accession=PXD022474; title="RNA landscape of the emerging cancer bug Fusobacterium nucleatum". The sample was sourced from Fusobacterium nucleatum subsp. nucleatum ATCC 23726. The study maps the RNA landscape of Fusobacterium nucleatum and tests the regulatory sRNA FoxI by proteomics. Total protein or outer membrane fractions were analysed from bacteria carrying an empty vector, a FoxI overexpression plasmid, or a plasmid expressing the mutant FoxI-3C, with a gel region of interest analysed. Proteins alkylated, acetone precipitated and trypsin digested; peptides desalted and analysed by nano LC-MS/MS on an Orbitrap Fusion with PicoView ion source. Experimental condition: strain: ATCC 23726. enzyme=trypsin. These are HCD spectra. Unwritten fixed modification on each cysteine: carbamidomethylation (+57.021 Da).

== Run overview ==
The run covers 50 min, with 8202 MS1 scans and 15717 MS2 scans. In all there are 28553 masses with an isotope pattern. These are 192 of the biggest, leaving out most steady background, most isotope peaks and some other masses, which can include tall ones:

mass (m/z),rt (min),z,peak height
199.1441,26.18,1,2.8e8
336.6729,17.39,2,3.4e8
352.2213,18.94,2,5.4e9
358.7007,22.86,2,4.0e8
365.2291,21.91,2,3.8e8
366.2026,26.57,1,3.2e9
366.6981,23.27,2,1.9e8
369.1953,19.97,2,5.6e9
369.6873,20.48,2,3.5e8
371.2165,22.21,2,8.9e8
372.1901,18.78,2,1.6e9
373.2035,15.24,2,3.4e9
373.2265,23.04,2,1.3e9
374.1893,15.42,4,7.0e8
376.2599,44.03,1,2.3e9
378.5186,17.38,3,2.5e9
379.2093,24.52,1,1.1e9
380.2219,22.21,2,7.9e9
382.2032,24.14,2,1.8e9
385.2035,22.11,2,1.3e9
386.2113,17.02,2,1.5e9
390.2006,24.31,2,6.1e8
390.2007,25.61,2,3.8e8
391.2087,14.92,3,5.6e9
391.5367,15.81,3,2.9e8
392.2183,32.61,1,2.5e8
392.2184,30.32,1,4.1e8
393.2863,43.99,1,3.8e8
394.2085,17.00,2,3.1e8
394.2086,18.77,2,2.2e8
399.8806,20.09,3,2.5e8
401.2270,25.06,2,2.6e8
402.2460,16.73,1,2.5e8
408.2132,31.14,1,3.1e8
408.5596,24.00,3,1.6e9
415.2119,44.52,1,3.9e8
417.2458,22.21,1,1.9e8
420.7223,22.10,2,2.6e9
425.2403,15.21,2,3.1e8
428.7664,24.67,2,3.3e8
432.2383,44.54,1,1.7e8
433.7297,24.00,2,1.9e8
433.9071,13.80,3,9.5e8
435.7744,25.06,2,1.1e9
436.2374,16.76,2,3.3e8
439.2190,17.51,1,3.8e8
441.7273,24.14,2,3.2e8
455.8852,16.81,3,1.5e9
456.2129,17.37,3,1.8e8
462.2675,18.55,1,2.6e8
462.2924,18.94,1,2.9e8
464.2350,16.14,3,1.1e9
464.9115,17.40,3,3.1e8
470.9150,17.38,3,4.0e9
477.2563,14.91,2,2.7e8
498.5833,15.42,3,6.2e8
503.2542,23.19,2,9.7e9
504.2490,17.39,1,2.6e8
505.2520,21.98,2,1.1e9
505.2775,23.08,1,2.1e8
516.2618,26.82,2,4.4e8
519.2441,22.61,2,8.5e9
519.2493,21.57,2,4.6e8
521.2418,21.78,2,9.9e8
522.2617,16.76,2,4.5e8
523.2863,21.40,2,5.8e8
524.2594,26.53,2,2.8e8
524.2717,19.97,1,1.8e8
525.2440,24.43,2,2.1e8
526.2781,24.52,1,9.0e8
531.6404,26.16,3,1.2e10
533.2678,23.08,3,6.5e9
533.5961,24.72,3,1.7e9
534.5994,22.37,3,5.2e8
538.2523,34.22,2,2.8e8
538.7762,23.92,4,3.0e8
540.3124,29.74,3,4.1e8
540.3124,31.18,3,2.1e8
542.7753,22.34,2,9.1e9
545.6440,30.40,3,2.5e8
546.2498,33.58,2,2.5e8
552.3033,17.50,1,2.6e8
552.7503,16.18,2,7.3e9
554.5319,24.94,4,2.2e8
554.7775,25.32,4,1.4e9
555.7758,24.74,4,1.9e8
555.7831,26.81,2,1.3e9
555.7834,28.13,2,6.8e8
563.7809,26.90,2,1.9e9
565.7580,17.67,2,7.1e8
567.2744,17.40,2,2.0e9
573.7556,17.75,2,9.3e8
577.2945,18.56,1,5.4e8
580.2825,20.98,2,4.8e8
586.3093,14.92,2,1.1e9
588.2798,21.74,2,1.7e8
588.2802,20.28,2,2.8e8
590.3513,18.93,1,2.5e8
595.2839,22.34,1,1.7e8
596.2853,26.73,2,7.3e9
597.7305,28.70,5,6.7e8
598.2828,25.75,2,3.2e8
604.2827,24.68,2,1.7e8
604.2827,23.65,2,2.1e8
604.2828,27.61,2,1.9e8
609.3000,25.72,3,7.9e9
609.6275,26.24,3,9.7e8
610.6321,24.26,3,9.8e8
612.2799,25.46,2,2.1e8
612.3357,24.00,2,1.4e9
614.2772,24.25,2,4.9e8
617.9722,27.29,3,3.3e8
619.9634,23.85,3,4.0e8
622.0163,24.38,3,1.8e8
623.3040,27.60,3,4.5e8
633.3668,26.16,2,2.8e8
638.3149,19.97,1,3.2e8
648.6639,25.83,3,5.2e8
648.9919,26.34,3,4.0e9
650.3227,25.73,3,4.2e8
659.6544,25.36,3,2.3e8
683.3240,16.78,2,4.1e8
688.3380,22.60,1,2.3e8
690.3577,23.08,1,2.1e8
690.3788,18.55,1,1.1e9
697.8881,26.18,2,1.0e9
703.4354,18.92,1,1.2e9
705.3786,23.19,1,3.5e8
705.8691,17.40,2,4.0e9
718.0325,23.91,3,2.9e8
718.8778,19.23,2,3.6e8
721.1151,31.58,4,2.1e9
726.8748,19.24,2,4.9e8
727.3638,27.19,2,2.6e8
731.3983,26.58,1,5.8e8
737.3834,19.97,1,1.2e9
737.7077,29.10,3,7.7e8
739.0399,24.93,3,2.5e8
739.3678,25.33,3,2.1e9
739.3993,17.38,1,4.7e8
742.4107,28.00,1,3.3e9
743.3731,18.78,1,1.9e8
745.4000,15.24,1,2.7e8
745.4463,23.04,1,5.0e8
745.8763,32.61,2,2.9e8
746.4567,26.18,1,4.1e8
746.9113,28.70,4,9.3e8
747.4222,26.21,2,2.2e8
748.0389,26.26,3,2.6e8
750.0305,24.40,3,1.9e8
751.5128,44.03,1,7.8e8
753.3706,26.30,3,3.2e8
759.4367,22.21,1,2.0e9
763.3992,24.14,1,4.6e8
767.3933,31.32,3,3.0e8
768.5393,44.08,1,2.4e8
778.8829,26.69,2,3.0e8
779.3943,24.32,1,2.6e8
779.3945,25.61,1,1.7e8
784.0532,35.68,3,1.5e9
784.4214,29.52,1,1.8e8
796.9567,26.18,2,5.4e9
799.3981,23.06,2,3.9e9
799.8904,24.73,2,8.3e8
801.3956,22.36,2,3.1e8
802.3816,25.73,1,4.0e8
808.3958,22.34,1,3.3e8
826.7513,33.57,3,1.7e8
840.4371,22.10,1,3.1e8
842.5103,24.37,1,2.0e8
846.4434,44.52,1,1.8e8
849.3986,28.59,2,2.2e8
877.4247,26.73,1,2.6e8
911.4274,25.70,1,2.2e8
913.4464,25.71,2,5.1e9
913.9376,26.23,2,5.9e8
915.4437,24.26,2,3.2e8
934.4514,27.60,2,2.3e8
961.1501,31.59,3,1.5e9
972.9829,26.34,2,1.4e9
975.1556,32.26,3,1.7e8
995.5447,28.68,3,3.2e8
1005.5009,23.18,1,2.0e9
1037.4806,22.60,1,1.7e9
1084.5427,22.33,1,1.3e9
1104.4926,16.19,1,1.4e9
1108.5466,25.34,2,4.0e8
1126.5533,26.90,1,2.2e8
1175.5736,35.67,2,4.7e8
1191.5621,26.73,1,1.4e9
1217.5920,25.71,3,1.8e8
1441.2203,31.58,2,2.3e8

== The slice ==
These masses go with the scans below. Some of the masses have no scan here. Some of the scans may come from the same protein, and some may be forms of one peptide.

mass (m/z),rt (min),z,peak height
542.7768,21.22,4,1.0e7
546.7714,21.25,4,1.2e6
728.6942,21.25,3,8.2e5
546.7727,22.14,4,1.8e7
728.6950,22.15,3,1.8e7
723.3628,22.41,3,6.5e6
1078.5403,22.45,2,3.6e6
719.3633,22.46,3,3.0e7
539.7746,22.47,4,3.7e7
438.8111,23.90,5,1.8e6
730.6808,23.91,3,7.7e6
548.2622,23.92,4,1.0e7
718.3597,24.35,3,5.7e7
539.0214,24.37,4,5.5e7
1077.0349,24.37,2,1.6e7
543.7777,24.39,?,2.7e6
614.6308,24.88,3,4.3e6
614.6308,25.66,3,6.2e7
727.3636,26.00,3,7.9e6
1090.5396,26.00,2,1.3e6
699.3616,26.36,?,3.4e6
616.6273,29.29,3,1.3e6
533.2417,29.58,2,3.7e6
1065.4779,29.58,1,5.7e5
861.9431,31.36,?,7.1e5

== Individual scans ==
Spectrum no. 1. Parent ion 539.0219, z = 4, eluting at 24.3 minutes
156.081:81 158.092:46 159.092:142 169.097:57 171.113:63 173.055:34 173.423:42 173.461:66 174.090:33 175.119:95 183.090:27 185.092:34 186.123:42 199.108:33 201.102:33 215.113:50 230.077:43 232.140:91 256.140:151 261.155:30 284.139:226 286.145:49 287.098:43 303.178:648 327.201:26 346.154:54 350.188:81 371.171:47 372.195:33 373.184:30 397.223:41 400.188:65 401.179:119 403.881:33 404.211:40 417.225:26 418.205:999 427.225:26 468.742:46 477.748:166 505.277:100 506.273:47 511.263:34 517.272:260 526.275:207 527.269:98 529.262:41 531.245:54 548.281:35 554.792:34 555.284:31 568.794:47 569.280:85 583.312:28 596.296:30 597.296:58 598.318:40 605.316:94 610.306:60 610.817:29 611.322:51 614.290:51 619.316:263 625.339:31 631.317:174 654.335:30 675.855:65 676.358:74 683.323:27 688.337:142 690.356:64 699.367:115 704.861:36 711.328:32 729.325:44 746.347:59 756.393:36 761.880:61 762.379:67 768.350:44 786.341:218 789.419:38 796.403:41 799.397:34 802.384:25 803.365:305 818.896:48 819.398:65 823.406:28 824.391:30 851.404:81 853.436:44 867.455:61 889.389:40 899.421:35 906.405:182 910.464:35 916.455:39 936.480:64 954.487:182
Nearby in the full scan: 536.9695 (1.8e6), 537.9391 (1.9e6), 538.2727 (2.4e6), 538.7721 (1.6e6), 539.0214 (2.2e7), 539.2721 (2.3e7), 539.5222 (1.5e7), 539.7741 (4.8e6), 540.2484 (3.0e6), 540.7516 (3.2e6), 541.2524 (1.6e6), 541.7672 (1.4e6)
Best candidate: TPKKEDPASPWLGDNVN[Deamidated]AGR
Match confidence: confident, 99%
Source protein: Major outer membrane protein (HMPREF0397_1003, D5RCR8)
Peak identities:
175.12: y1
232.14: y2
303.18: y3
418.21: y4
517.27: y5
631.32: y6
746.35: y7
803.37: y8
916.46: y9
199.11: b2
327.20: b3
699.37: b6
350.19: b6^2
867.46: b8
954.49: b9
477.75: b9^2
526.28: b10^2
619.32: b11^2
675.86: b12^2
761.88: b14^2
818.90: b15^2
158.09: y1-NH3
215.11: y2-NH3
401.18: y4-NH3
614.29: y6-NH3
729.33: y7-NH3
786.34: y8-NH3
899.42: y9-NH3
936.48: b9-H2O
468.74: b9-H2O^2
610.31: b11-H2O^2
171.11: a2
169.10: int. PA
173.06: int. GD
185.09: int. SP
230.08: int. DN
284.14: int. PW
287.10: int. GDN
371.17: int. SPW
397.22: int. PWL
598.32: int. PKKED
159.09: imm(W)
676.36: b12^2+i
762.38: b14^2+i
819.40: b15^2+i

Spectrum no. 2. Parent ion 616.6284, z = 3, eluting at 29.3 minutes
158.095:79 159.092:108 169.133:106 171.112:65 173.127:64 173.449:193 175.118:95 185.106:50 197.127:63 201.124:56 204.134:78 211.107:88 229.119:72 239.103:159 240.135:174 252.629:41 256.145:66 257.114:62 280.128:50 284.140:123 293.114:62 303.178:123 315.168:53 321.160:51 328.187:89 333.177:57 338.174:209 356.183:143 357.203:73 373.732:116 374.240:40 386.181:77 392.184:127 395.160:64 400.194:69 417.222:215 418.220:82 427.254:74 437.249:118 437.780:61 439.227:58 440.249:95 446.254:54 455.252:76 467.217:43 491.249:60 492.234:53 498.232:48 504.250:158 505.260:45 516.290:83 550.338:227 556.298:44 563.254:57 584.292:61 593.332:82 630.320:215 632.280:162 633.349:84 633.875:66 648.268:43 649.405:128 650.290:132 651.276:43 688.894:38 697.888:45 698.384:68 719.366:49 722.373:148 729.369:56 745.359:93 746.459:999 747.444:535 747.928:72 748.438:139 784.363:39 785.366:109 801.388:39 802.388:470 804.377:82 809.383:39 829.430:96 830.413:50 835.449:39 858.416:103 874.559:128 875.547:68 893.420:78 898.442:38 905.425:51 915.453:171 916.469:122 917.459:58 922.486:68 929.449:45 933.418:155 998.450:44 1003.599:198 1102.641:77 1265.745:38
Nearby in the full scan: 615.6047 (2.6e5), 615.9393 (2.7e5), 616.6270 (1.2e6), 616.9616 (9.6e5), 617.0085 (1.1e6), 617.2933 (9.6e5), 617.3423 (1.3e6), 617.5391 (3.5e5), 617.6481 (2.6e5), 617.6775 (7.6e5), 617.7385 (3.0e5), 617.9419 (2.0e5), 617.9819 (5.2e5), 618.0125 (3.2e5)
Best candidate: KEDPASPWLGDNVNAGR, carrying a sodium ion in place of a proton (+21.982 Da) at an undetermined site
Match confidence: fairly confident, 90%
Source protein: Major outer membrane protein (HMPREF0397_1003, D5RCR8)
Peak identities:
175.12: y1
303.18: y3
417.22: y4
516.29: y5
630.32: y6
745.36: y7
802.39: y8
915.45: y9
280.13: b2
395.16: b3
563.25: b5
933.42: b8
467.22: b8^2
158.10: y1-NH3
400.19: y4-NH3
784.36: y8-H2O
785.37: y8-NH3
898.44: y9-NH3
159.09: imm(W)

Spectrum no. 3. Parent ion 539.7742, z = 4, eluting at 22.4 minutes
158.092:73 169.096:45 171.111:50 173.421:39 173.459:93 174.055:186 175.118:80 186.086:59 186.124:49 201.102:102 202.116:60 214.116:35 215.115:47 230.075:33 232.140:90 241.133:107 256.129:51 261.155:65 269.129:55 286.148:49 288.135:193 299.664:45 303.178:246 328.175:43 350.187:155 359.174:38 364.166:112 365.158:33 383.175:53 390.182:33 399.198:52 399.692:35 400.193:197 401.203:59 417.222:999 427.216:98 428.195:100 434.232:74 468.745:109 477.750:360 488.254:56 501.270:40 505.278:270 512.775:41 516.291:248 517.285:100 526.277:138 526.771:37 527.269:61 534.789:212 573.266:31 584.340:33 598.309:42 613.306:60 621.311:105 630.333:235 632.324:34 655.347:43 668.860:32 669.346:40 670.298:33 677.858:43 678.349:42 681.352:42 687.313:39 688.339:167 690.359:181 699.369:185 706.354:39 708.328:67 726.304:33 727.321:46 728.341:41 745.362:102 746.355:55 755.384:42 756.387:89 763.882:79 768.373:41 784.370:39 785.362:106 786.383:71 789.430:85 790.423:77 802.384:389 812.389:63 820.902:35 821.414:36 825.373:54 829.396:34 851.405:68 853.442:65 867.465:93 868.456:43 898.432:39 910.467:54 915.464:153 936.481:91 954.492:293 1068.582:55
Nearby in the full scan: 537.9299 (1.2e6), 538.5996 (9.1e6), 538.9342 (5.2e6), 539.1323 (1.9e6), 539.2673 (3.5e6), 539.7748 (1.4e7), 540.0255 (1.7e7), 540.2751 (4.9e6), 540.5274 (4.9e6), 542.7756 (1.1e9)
Relative to scan 1, this peptide measures about 3.01 Da heavier. Shared peaks include scan 1's b6^2, b8, b9, b9^2, b10^2, y1, y2 and y3.
Best candidate: TPKKEDPASPW[Trp->Kynurenin]LGDNVNAGR
Match confidence: fairly confident, 90%
Source protein: Major outer membrane protein (HMPREF0397_1003, D5RCR8)
Peak identities:
175.12: y1
232.14: y2
303.18: y3
417.22: y4
516.29: y5
630.33: y6
745.36: y7
802.38: y8
915.46: y9
851.41: y16^2
584.34: b5
699.37: b6
350.19: b6^2
867.47: b8
434.23: b8^2
954.49: b9
477.75: b9^2
526.28: b10^2
621.31: b11^2
677.86: b12^2
763.88: b14^2
820.90: b15^2
158.09: y1-NH3
215.12: y2-NH3
286.15: y3-NH3
400.19: y4-NH3
613.31: y6-NH3
728.34: y7-NH3
784.37: y8-H2O
785.36: y8-NH3
898.43: y9-NH3
681.35: b6-H2O
936.48: b9-H2O
468.75: b9-H2O^2
668.86: b12-H2O^2
669.35: b12-NH3^2
812.39: b15-NH3^2
171.11: a2
169.10: int. PA
186.09: int. NA
256.13: int. PAS
288.14: int. PW[Trp->Kynurenin]
399.20: int. NVNA
488.25: int. SPW[Trp->Kynurenin]L
501.27: int. KKED
573.27: int. PW[Trp->Kynurenin]LGD
687.31: int. PW[Trp->Kynurenin]LGDN

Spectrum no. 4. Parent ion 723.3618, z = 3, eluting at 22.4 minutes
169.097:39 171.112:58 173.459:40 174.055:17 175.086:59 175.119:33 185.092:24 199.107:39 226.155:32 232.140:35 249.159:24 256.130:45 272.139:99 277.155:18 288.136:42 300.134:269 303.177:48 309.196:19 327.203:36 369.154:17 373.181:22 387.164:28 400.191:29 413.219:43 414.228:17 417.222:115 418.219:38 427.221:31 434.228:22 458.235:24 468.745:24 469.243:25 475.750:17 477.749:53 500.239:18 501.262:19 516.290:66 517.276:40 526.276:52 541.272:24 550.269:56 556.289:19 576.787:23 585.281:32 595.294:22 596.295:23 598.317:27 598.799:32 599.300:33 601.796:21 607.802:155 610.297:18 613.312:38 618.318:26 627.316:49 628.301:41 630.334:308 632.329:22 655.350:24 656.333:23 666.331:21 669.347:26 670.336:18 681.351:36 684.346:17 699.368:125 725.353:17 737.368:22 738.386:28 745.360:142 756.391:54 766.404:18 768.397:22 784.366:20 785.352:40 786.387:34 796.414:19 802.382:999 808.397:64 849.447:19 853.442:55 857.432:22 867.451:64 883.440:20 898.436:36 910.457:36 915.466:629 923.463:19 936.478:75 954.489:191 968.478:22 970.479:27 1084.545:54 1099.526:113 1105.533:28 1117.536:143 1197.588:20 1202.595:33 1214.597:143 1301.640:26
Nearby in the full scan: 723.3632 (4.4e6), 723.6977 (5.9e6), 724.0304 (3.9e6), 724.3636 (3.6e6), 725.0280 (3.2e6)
Against scan 3, the neutral mass is about 12.00 Da heavier. The peaks in common include scan 3's y2, y3, y4, y5, y6, y7, y8 and y9. Moved by the same mass, divided by the ion's charge: scan 3's b11^2 to 627.32.
Best candidate: TPKKEDPASPW[Oxidation]LGDNVNAGR
Match confidence: fairly confident, 90%
Source protein: Major outer membrane protein (HMPREF0397_1003, D5RCR8)
Peak identities:
175.12: y1
232.14: y2
303.18: y3
417.22: y4
516.29: y5
630.33: y6
745.36: y7
373.18: y7^2
802.38: y8
915.47: y9
458.24: y9^2
1117.54: y10
1214.60: y11
607.80: y11^2
1301.64: y12
199.11: b2
327.20: b3
699.37: b6
796.41: b7
867.45: b8
434.23: b8^2
954.49: b9
477.75: b9^2
526.28: b10^2
627.32: b11^2
400.19: y4-NH3
613.31: y6-NH3
784.37: y8-H2O
785.35: y8-NH3
898.44: y9-NH3
1099.53: y10-H2O
550.27: y10-H2O^2
598.80: y11-H2O^2
309.20: b3-H2O
681.35: b6-H2O
849.45: b8-H2O
936.48: b9-H2O
468.75: b9-H2O^2
469.24: b9-NH3^2
517.28: b10-H2O^2
618.32: b11-H2O^2
171.11: a2
1084.55: prec^2
169.10: int. PA
185.09: int. SP
226.16: int. PK
256.13: int. PAS
272.14: int. PW[Oxidation]-CO
300.13: int. PW[Oxidation]
369.15: int. SPW[Oxidation]-H2O
387.16: int. SPW[Oxidation]
413.22: int. PW[Oxidation]L
598.32: int. PKKED
599.30: y11-H2O^2+i

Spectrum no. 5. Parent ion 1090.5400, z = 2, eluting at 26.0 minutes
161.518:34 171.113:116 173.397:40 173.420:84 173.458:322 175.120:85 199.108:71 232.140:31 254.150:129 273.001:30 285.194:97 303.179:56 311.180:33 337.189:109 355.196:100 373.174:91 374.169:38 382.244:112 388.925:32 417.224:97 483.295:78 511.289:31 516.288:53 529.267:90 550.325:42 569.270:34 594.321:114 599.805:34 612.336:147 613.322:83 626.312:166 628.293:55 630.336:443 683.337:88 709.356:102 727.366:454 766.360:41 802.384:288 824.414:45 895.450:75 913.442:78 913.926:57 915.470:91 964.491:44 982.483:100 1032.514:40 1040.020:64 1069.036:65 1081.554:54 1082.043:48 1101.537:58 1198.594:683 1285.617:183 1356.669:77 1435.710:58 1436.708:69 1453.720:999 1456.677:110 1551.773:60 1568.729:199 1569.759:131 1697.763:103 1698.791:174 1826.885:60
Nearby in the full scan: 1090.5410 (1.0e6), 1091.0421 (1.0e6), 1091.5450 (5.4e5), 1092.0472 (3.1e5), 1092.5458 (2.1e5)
Against scan 4, this peptide measures about 12.00 Da heavier. Recurring here: that scan's y1, y2, y3, y4, y5, y6, y8 and y9.
Best candidate: TPK[Formyl]KEDPASPWLGDNVNAGR
Match confidence: fairly confident, 90%
Source protein: Major outer membrane protein (HMPREF0397_1003, D5RCR8)
Peak identities:
175.12: y1
232.14: y2
303.18: y3
417.22: y4
516.29: y5
630.34: y6
802.38: y8
915.47: y9
1101.54: y10
1198.59: y11
599.81: y11^2
1285.62: y12
1356.67: y13
1453.72: y14
1568.73: y15
1697.76: y16
913.44: y17^2
1040.02: y19^2
199.11: b2
355.20: b3
483.30: b4
612.34: b5
727.37: b6
824.41: b7
895.45: b8
982.48: b9
1435.71: b13
1436.71: y14-NH3
337.19: b3-H2O
594.32: b5-H2O
709.36: b6-H2O
964.49: b9-H2O
171.11: a2
1081.55: prec-H2O^2
1082.04: prec-NH3^2
254.15: int. PK[Formyl]
285.19: int. K[Formyl]K
373.17: int. KED
382.24: int. PK[Formyl]K
511.29: int. PK[Formyl]KE
569.27: int. PWLGD
626.31: int. PK[Formyl]KED

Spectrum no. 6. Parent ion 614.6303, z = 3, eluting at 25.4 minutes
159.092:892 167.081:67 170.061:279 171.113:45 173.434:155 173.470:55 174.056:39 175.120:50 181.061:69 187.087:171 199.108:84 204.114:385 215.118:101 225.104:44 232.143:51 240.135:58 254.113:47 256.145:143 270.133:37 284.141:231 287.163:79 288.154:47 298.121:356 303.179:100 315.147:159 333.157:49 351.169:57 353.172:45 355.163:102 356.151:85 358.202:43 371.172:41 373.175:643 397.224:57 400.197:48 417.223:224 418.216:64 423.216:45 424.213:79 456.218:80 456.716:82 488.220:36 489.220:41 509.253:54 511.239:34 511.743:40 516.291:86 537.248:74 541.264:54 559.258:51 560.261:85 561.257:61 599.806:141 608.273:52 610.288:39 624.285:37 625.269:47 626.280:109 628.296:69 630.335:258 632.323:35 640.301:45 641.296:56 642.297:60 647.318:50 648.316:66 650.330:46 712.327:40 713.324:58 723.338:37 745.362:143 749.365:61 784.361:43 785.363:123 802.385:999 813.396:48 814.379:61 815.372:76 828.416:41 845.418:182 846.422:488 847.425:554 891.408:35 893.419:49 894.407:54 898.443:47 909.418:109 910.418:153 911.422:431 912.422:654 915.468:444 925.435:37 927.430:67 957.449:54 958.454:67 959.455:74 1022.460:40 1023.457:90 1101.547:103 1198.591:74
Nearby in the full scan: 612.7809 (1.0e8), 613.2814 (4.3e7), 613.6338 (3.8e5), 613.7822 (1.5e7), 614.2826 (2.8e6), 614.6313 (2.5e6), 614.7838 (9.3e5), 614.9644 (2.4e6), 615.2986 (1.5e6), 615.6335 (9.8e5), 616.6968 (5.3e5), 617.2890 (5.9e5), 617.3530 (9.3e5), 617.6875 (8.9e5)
Best candidate: KEDPASP[Oxidation]WLGDNVNAGR
Match confidence: tentative, 45%
Also possible: KEDP[Oxidation]ASPWLGDNVNAGR (doubtful, 15%); KEDPASPW[Oxidation]LGDNVNAGR (doubtful, 5%)
Same sequence; the site is what is uncertain.
Source protein: Major outer membrane protein (HMPREF0397_1003, D5RCR8), if the peptide is right
Peak identities (best match):
175.12: y1
232.14: y2
303.18: y3
417.22: y4
516.29: y5
630.34: y6
745.36: y7
802.39: y8
915.47: y9
1101.55: y10
373.18: b3
187.09: b3^2
541.26: b5
628.30: b6
371.17: b7^2
927.43: b8
215.12: y2-NH3
400.20: y4-NH3
785.36: y8-NH3
898.44: y9-NH3
240.14: b2-H2O
355.16: b3-H2O
356.15: b3-NH3
610.29: b6-H2O
723.34: b7-H2O
909.42: b8-H2O
171.11: int. LG
159.09: imm(W)

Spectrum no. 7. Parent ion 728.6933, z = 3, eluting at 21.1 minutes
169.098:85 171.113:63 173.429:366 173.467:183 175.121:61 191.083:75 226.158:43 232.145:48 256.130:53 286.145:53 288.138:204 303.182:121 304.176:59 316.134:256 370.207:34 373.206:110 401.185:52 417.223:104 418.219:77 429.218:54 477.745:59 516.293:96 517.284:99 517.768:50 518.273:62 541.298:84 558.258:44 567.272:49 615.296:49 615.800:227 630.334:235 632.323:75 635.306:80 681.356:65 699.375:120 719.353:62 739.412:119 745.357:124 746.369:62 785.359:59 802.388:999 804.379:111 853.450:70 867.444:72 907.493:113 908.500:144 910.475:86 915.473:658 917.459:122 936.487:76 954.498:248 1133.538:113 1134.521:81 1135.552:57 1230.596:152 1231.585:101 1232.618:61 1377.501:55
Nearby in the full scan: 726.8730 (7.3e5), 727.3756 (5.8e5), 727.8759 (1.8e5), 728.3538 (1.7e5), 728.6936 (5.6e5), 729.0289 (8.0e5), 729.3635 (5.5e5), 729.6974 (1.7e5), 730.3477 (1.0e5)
Against scan 5, the neutral mass is about 3.99 Da heavier. Recurring here: scan 5's y1, y2, y3, y4, y5, y6, y8 and y9.
Best candidate: TPKKEDPASPW[Dioxidation]LGDNVNAGR
Match confidence: fairly confident, 90%
Source protein: Major outer membrane protein (HMPREF0397_1003, D5RCR8)
Peak identities:
175.12: y1
232.15: y2
303.18: y3
417.22: y4
516.29: y5
630.33: y6
745.36: y7
802.39: y8
915.47: y9
1133.54: y10
567.27: y10^2
1230.60: y11
615.80: y11^2
699.38: b6
867.44: b8
954.50: b9
477.75: b9^2
635.31: b11^2
286.15: y3-NH3
785.36: y8-NH3
558.26: y10-H2O^2
681.36: b6-H2O
936.49: b9-H2O
517.77: b10-NH3^2
171.11: a2
169.10: int. PA
226.16: int. PK
256.13: int. PAS
288.14: int. PW[Dioxidation]-CO
316.13: int. PW[Dioxidation]
429.22: int. PW[Dioxidation]L
518.27: b10-NH3^2+i

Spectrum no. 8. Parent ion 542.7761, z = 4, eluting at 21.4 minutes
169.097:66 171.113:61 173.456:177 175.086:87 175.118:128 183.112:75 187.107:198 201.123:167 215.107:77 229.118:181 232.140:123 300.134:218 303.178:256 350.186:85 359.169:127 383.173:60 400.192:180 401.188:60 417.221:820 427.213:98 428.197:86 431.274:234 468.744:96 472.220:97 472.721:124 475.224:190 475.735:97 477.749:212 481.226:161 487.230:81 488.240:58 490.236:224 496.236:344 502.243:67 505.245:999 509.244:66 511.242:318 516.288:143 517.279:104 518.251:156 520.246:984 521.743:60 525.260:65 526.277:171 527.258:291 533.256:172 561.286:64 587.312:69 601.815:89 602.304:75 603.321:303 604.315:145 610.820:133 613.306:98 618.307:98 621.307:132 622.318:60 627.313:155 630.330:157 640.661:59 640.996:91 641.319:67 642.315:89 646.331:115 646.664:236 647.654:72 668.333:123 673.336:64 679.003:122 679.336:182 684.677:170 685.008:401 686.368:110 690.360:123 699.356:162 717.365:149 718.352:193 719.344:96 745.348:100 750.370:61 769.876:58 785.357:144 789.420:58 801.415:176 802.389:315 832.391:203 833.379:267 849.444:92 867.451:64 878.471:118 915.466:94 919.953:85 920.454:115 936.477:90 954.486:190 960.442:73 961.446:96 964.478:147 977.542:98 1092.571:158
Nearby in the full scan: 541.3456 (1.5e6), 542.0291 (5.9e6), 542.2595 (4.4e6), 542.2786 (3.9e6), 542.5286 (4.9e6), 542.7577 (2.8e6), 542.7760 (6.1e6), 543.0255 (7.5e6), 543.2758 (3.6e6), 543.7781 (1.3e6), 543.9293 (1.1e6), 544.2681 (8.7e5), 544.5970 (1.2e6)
The same neutral mass as scan 4, in a different charge state. Recurring here: scan 4's y2, y3, y4, y5, y6, y7, y8 and y9.
Best candidate: TPKKEDPASPW[Oxidation]LGDNVNAGR
Match confidence: fairly confident, 85%
Source protein: Major outer membrane protein (HMPREF0397_1003, D5RCR8)
Peak identities:
175.12: y1
232.14: y2
303.18: y3
417.22: y4
516.29: y5
630.33: y6
745.35: y7
802.39: y8
915.47: y9
699.36: b6
350.19: b6^2
867.45: b8
954.49: b9
477.75: b9^2
526.28: b10^2
627.31: b11^2
769.88: b14^2
646.33: b18^3
400.19: y4-NH3
613.31: y6-NH3
785.36: y8-NH3
642.32: y12-H2O^2
849.44: b8-H2O
936.48: b9-H2O
468.74: b9-H2O^2
517.28: b10-H2O^2
618.31: b11-H2O^2
960.44: b18-NH3^2
171.11: a2
646.66: b18^3+i

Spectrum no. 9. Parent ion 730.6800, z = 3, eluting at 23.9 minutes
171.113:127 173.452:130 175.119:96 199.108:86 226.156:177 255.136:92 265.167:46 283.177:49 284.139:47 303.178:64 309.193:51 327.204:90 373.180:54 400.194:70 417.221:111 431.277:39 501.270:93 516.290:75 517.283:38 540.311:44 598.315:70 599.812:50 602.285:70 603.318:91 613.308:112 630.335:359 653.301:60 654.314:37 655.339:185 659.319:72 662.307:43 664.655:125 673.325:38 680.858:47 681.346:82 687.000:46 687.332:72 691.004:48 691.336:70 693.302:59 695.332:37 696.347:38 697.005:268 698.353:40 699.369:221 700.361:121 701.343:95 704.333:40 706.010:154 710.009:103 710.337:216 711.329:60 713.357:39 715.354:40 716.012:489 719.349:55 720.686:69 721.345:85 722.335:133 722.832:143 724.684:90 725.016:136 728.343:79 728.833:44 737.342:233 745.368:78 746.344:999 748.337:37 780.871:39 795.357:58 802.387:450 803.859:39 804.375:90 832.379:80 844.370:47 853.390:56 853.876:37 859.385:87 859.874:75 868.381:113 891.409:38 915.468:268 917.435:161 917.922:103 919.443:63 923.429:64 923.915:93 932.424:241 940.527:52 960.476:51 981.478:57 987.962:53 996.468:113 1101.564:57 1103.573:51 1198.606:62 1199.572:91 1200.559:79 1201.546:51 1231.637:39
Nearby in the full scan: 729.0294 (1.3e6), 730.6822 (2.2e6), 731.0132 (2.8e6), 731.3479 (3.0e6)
Best candidate: not identified

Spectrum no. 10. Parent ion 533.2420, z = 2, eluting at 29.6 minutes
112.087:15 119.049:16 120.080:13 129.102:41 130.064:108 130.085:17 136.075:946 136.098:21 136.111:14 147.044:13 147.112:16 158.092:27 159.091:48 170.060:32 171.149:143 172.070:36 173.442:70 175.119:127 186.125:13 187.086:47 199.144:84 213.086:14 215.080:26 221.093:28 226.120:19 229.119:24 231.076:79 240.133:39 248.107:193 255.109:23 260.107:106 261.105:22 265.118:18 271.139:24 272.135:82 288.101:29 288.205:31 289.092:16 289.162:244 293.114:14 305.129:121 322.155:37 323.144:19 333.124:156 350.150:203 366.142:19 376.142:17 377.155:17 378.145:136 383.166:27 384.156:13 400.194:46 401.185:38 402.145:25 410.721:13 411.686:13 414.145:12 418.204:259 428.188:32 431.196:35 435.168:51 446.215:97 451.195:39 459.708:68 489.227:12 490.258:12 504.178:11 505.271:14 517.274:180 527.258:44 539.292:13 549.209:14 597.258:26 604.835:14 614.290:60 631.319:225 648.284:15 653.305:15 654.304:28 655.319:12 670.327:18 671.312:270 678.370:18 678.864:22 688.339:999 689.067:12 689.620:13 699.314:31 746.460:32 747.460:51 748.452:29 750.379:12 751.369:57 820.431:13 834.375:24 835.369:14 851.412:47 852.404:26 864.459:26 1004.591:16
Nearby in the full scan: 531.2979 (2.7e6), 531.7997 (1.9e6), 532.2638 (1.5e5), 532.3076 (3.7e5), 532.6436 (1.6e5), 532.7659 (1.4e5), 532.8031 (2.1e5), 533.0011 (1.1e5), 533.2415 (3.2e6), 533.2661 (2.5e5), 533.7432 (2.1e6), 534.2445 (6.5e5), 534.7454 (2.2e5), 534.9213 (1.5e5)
Best candidate: [Formyl]-WYGNVENR
Match confidence: fairly confident, 90%
Source protein: Major outer membrane protein (HMPREF0397_1003, D5RCR8)
Peak identities:
175.12: y1
289.16: y2
418.20: y3
517.27: y4
631.32: y5
688.34: y6
851.41: y7
215.08: b1
378.15: b2
435.17: b3
549.21: b4
648.28: b5
158.09: y1-NH3
272.14: y2-NH3
400.19: y3-H2O
401.19: y3-NH3
614.29: y5-NH3
670.33: y6-H2O
671.31: y6-NH3
834.38: y7-NH3
187.09: a1
350.15: a2
172.07: int. GN
221.09: int. YG
229.12: int. VE
271.14: int. GNV
112.09: imm(R-NH3)
136.08: imm(Y)
159.09: imm(W)

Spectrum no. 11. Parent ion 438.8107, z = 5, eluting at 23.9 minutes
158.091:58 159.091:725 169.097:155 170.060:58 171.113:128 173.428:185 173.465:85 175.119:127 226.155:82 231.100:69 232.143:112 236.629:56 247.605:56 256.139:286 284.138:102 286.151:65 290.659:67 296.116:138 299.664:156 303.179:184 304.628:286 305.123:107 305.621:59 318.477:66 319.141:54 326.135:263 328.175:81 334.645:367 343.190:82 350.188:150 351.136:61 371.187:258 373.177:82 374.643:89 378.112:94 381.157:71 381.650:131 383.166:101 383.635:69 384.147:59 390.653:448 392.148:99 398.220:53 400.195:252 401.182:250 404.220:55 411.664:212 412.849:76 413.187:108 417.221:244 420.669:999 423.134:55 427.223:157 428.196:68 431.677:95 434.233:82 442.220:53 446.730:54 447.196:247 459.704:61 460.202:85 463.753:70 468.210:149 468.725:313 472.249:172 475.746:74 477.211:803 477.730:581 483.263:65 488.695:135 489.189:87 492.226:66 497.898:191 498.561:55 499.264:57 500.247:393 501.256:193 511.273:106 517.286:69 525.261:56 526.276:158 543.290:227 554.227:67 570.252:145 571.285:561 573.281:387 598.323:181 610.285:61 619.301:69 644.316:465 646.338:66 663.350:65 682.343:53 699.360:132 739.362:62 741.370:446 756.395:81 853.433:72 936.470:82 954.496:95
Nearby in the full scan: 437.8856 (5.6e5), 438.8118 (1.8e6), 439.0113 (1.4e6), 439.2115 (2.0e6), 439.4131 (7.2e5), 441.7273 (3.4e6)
Best candidate: unknown

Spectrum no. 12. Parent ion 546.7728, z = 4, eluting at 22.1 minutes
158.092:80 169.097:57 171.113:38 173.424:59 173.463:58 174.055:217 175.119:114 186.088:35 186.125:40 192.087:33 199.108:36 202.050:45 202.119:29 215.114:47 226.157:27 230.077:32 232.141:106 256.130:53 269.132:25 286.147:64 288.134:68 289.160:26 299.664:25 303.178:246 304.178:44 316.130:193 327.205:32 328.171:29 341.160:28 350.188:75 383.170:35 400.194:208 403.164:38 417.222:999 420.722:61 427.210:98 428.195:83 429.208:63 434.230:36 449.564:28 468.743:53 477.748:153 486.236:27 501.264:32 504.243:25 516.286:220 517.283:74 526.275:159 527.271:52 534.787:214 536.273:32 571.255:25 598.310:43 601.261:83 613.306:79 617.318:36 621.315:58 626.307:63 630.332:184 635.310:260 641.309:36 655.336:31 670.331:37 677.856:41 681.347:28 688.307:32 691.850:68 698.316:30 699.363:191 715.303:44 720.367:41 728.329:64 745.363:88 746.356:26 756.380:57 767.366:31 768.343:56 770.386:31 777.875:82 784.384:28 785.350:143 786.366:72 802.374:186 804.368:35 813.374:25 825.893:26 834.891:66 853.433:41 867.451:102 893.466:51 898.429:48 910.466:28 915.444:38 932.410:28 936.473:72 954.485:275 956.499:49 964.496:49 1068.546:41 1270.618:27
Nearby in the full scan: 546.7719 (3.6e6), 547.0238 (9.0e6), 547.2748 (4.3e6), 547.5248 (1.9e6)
Same neutral mass as scan 7, in a different charge state. The peaks in common include scan 7's y1, y2, y3, y4, y5, y6, y7 and y8.
Best candidate: TPKKEDPASPW[Dioxidation]LGDNVNAGR
Match confidence: fairly confident, 90%
Source protein: Major outer membrane protein (HMPREF0397_1003, D5RCR8)
Peak identities:
175.12: y1
232.14: y2
303.18: y3
417.22: y4
516.29: y5
630.33: y6
745.36: y7
802.37: y8
199.11: b2
327.21: b3
699.36: b6
350.19: b6^2
867.45: b8
434.23: b8^2
954.49: b9
477.75: b9^2
526.28: b10^2
635.31: b11^2
691.85: b12^2
720.37: b13^2
777.88: b14^2
834.89: b15^2
158.09: y1-NH3
215.11: y2-NH3
286.15: y3-NH3
400.19: y4-NH3
613.31: y6-NH3
728.33: y7-NH3
785.35: y8-NH3
898.43: y9-NH3
681.35: b6-H2O
936.47: b9-H2O
468.74: b9-H2O^2
626.31: b11-H2O^2
825.89: b15-H2O^2
171.11: a2
169.10: int. PA
186.09: int. NA
226.16: int. PK
230.08: int. DN
256.13: int. PAS
288.13: int. PW[Dioxidation]-CO
316.13: int. PW[Dioxidation]
403.16: int. SPW[Dioxidation]
486.24: int. PW[Dioxidation]LG
501.26: int. KKED
571.26: int. PASPW[Dioxidation]
601.26: int. PW[Dioxidation]LGD
715.30: int. PW[Dioxidation]LGDN

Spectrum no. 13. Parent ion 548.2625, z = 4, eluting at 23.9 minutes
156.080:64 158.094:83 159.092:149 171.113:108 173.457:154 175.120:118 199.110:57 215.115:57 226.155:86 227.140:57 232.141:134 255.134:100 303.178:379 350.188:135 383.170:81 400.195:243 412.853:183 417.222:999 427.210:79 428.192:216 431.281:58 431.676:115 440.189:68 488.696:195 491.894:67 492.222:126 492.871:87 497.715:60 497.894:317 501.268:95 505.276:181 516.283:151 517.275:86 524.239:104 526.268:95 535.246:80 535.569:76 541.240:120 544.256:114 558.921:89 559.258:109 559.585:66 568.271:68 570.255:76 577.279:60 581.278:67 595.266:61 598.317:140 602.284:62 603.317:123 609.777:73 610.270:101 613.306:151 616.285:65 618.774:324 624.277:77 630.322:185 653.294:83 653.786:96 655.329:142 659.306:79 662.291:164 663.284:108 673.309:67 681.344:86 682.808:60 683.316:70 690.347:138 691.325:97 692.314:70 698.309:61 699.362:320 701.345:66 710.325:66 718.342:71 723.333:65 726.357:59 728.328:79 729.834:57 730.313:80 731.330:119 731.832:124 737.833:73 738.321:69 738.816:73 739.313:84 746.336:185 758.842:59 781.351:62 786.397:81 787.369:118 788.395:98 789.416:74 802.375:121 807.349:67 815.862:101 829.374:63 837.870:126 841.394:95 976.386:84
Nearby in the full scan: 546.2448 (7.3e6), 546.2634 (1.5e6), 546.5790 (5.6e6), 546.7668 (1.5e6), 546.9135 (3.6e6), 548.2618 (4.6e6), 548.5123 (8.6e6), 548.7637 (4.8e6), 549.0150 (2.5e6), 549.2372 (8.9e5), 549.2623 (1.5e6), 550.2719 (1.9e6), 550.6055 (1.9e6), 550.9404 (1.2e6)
Best candidate: not identified

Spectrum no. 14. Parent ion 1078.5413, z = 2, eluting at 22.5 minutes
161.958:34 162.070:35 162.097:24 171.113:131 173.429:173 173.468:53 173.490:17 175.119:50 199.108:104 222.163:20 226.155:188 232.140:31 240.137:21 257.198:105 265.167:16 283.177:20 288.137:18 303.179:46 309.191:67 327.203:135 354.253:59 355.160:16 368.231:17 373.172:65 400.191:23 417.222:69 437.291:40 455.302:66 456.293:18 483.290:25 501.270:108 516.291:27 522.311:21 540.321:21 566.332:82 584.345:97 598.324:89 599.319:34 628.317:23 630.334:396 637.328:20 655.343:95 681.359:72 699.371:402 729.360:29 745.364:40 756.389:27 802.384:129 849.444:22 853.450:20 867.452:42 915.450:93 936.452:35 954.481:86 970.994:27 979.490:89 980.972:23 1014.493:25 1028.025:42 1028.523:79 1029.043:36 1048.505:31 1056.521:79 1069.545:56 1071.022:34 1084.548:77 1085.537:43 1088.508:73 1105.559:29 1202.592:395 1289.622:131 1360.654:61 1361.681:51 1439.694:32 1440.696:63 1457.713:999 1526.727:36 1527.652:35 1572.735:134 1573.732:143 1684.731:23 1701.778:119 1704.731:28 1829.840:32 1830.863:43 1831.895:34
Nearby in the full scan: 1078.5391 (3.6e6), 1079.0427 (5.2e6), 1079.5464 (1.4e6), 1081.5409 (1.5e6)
Same neutral mass as scan 3, at another charge and at about the same time. Recurring here: that scan's y2, y3, y4, y5, y6, y7, y8 and y9.
Best candidate: TPKKEDPASPW[Trp->Kynurenin]LGDNVNAGR
Match confidence: fairly confident, 85%
Source protein: Major outer membrane protein (HMPREF0397_1003, D5RCR8)
Peak identities:
175.12: y1
232.14: y2
303.18: y3
417.22: y4
516.29: y5
630.33: y6
745.36: y7
802.38: y8
915.45: y9
1105.56: y10
1202.59: y11
1289.62: y12
1360.65: y13
1457.71: y14
729.36: y14^2
1572.74: y15
1701.78: y16
979.49: y18^2
1028.03: y19^2
199.11: b2
327.20: b3
455.30: b4
584.35: b5
699.37: b6
867.45: b8
954.48: b9
1526.73: b14
400.19: y4-NH3
1088.51: y10-NH3
1439.69: y14-H2O
1440.70: y14-NH3
1684.73: y16-NH3
970.99: y18-NH3^2
309.19: b3-H2O
437.29: b4-H2O
566.33: b5-H2O
681.36: b6-H2O
849.44: b8-H2O
171.11: a2
1069.55: prec-H2O^2
226.16: int. PK
257.20: int. KK
354.25: int. PKK
355.16: int. KED-H2O
373.17: int. KED
483.29: int. PKKE
501.27: int. KKED
598.32: int. PKKED
1028.52: y19^2+i
1573.73: y15+i

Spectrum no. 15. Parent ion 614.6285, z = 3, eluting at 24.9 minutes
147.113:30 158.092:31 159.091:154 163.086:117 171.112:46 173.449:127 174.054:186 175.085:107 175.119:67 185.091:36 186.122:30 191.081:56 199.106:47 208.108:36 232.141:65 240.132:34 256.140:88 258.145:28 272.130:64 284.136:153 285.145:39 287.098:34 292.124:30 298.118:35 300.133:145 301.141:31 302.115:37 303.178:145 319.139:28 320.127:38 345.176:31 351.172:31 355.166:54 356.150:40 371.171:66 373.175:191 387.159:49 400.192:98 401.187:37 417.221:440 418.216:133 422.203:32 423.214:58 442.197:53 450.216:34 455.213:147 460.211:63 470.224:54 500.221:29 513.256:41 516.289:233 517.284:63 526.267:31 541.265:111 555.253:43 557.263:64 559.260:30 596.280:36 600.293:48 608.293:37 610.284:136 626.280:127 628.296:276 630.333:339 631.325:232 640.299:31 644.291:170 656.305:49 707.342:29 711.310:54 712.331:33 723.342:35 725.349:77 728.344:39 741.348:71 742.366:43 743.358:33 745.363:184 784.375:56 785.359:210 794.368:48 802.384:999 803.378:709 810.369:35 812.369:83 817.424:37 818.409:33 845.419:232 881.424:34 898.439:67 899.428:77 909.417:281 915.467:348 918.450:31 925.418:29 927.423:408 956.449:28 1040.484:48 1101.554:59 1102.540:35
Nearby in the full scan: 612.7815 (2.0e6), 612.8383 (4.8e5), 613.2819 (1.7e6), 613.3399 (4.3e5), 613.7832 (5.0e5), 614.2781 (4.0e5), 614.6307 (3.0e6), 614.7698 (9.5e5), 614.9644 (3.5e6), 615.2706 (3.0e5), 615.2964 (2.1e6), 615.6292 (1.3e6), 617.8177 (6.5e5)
Against scan 4, the neutral mass is about 326.20 Da lighter. Recurring here: scan 4's y2, y3, y4, y5, y6, y7, y8 and y9. Moved by the same mass: that scan's b6 to 373.18 (b3 here), b7 to 470.22 (b4 here), b9 to 628.30 (b6 here).
Best candidate: KEDPASPW[Oxidation]LGDNVNAGR
Match confidence: tentative, 55%
Also possible: KEDPASP[Oxidation]WLGDNVNAGR (doubtful, 15%)
Same sequence; the site is what is uncertain.
Source protein: Major outer membrane protein (HMPREF0397_1003, D5RCR8), if the peptide is right
Peak identities (best match):
175.12: y1
232.14: y2
303.18: y3
417.22: y4
516.29: y5
630.33: y6
745.36: y7
802.38: y8
915.47: y9
258.15: b2
373.18: b3
470.22: b4
541.27: b5
628.30: b6
725.35: b7
927.42: b8
158.09: y1-NH3
400.19: y4-NH3
784.38: y8-H2O
785.36: y8-NH3
898.44: y9-NH3
240.13: b2-H2O
355.17: b3-H2O
356.15: b3-NH3
610.28: b6-H2O
707.34: b7-H2O
909.42: b8-H2O
455.21: b8-H2O^2
345.18: a3
899.43: a8
171.11: int. LG
185.09: int. SP
287.10: int. GDN
300.13: int. PW[Oxidation]
555.25: int. PASPW[Oxidation]
159.09: imm(W)

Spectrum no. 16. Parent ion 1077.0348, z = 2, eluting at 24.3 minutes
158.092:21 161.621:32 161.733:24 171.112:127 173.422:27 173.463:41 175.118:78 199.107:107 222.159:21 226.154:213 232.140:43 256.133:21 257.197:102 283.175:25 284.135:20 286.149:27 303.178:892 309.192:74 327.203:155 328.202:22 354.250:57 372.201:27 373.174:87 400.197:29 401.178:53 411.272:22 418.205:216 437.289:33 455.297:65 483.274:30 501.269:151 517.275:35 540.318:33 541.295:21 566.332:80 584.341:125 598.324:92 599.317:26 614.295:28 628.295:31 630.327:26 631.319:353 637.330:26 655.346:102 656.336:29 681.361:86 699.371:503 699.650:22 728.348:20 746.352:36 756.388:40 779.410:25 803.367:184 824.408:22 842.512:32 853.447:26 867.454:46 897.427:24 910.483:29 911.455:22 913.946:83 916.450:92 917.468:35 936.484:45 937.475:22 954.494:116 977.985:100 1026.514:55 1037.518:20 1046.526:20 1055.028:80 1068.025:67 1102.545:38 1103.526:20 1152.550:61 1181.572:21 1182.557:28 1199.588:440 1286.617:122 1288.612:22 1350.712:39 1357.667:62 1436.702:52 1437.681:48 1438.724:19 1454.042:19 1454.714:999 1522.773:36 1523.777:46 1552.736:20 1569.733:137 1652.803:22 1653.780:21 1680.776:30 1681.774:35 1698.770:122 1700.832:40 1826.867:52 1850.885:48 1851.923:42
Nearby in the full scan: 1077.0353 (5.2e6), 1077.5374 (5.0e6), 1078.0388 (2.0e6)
The same neutral mass as scan 1, in a different charge state and at about the same time. Recurring here: that scan's y2, y3, y4, y5, y6, y7, y8 and y9.
Best candidate: TPKKEDPASPWLGDNVN[Deamidated]AGR
Match confidence: confident, 99%
Source protein: Major outer membrane protein (HMPREF0397_1003, D5RCR8)
Peak identities:
175.12: y1
232.14: y2
303.18: y3
418.21: y4
517.28: y5
631.32: y6
746.35: y7
803.37: y8
916.45: y9
1102.55: y10
1199.59: y11
1286.62: y12
1357.67: y13
1454.71: y14
1569.73: y15
1698.77: y16
1826.87: y17
913.95: y17^2
977.99: y18^2
1026.51: y19^2
199.11: b2
327.20: b3
455.30: b4
584.34: b5
699.37: b6
867.45: b8
954.49: b9
1350.71: b12
1522.77: b14
1850.89: b17
158.09: y1-NH3
286.15: y3-NH3
400.20: y4-H2O
401.18: y4-NH3
614.30: y6-NH3
1181.57: y11-H2O
1182.56: y11-NH3
1436.70: y14-H2O
1437.68: y14-NH3
1680.78: y16-H2O
1681.77: y16-NH3
309.19: b3-H2O
437.29: b4-H2O
566.33: b5-H2O
681.36: b6-H2O
936.48: b9-H2O
937.48: b9-NH3
171.11: a2
1068.03: prec-H2O^2
226.15: int. PK
257.20: int. KK
354.25: int. PKK
373.17: int. KED
501.27: int. KKED
598.32: int. PKKED
1523.78: b14+i

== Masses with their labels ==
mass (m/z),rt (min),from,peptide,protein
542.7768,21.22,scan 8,TPKKEDPASPW[Oxidation]LGDNVNAGR,Major outer membrane protein (D5RCR8)
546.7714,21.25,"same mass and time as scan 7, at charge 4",TPKKEDPASPW[Dioxidation]LGDNVNAGR,Major outer membrane protein (D5RCR8)
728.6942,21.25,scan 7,TPKKEDPASPW[Dioxidation]LGDNVNAGR,Major outer membrane protein (D5RCR8)
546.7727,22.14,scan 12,TPKKEDPASPW[Dioxidation]LGDNVNAGR,Major outer membrane protein (D5RCR8)
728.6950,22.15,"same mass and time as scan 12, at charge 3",TPKKEDPASPW[Dioxidation]LGDNVNAGR,Major outer membrane protein (D5RCR8)
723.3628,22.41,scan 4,TPKKEDPASPW[Oxidation]LGDNVNAGR,Major outer membrane protein (D5RCR8)
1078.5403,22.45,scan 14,TPKKEDPASPW[Trp->Kynurenin]LGDNVNAGR,Major outer membrane protein (D5RCR8)
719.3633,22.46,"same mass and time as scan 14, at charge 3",TPKKEDPASPW[Trp->Kynurenin]LGDNVNAGR,Major outer membrane protein (D5RCR8)
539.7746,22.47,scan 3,TPKKEDPASPW[Trp->Kynurenin]LGDNVNAGR,Major outer membrane protein (D5RCR8)
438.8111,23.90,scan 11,unknown,-
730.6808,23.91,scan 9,unknown,-
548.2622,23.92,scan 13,unknown,-
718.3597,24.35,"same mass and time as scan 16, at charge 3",TPKKEDPASPWLGDNVN[Deamidated]AGR,Major outer membrane protein (D5RCR8)
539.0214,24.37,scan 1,TPKKEDPASPWLGDNVN[Deamidated]AGR,Major outer membrane protein (D5RCR8)
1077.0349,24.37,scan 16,TPKKEDPASPWLGDNVN[Deamidated]AGR,Major outer membrane protein (D5RCR8)
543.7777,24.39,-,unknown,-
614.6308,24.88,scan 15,KEDPASPW[Oxidation]LGDNVNAGR (uncertain),"Major outer membrane protein (D5RCR8), if the peptide is right"
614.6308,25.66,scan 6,KEDPASP[Oxidation]WLGDNVNAGR (only a guess),"Major outer membrane protein (D5RCR8), if the peptide is right"
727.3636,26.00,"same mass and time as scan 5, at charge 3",TPK[Formyl]KEDPASPWLGDNVNAGR,Major outer membrane protein (D5RCR8)
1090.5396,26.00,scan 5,TPK[Formyl]KEDPASPWLGDNVNAGR,Major outer membrane protein (D5RCR8)
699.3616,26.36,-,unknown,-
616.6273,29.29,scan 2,KEDPASPWLGDNVNAGR with a sodium ion in place of a proton (+21.982 Da); the site is not settled,Major outer membrane protein (D5RCR8)
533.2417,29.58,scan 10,[Formyl]-WYGNVENR,Major outer membrane protein (D5RCR8)
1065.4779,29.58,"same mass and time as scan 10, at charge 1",[Formyl]-WYGNVENR,Major outer membrane protein (D5RCR8)
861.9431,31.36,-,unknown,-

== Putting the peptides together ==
- Scans 1, 2, 3, 4, 5, 7, 8, 10, 12, 14 and 16: 3 peptides of Major outer membrane protein (HMPREF0397_1003, D5RCR8). These scans cover residues 66-93 of its 368 residues. Scans 6 and 15 may belong here too.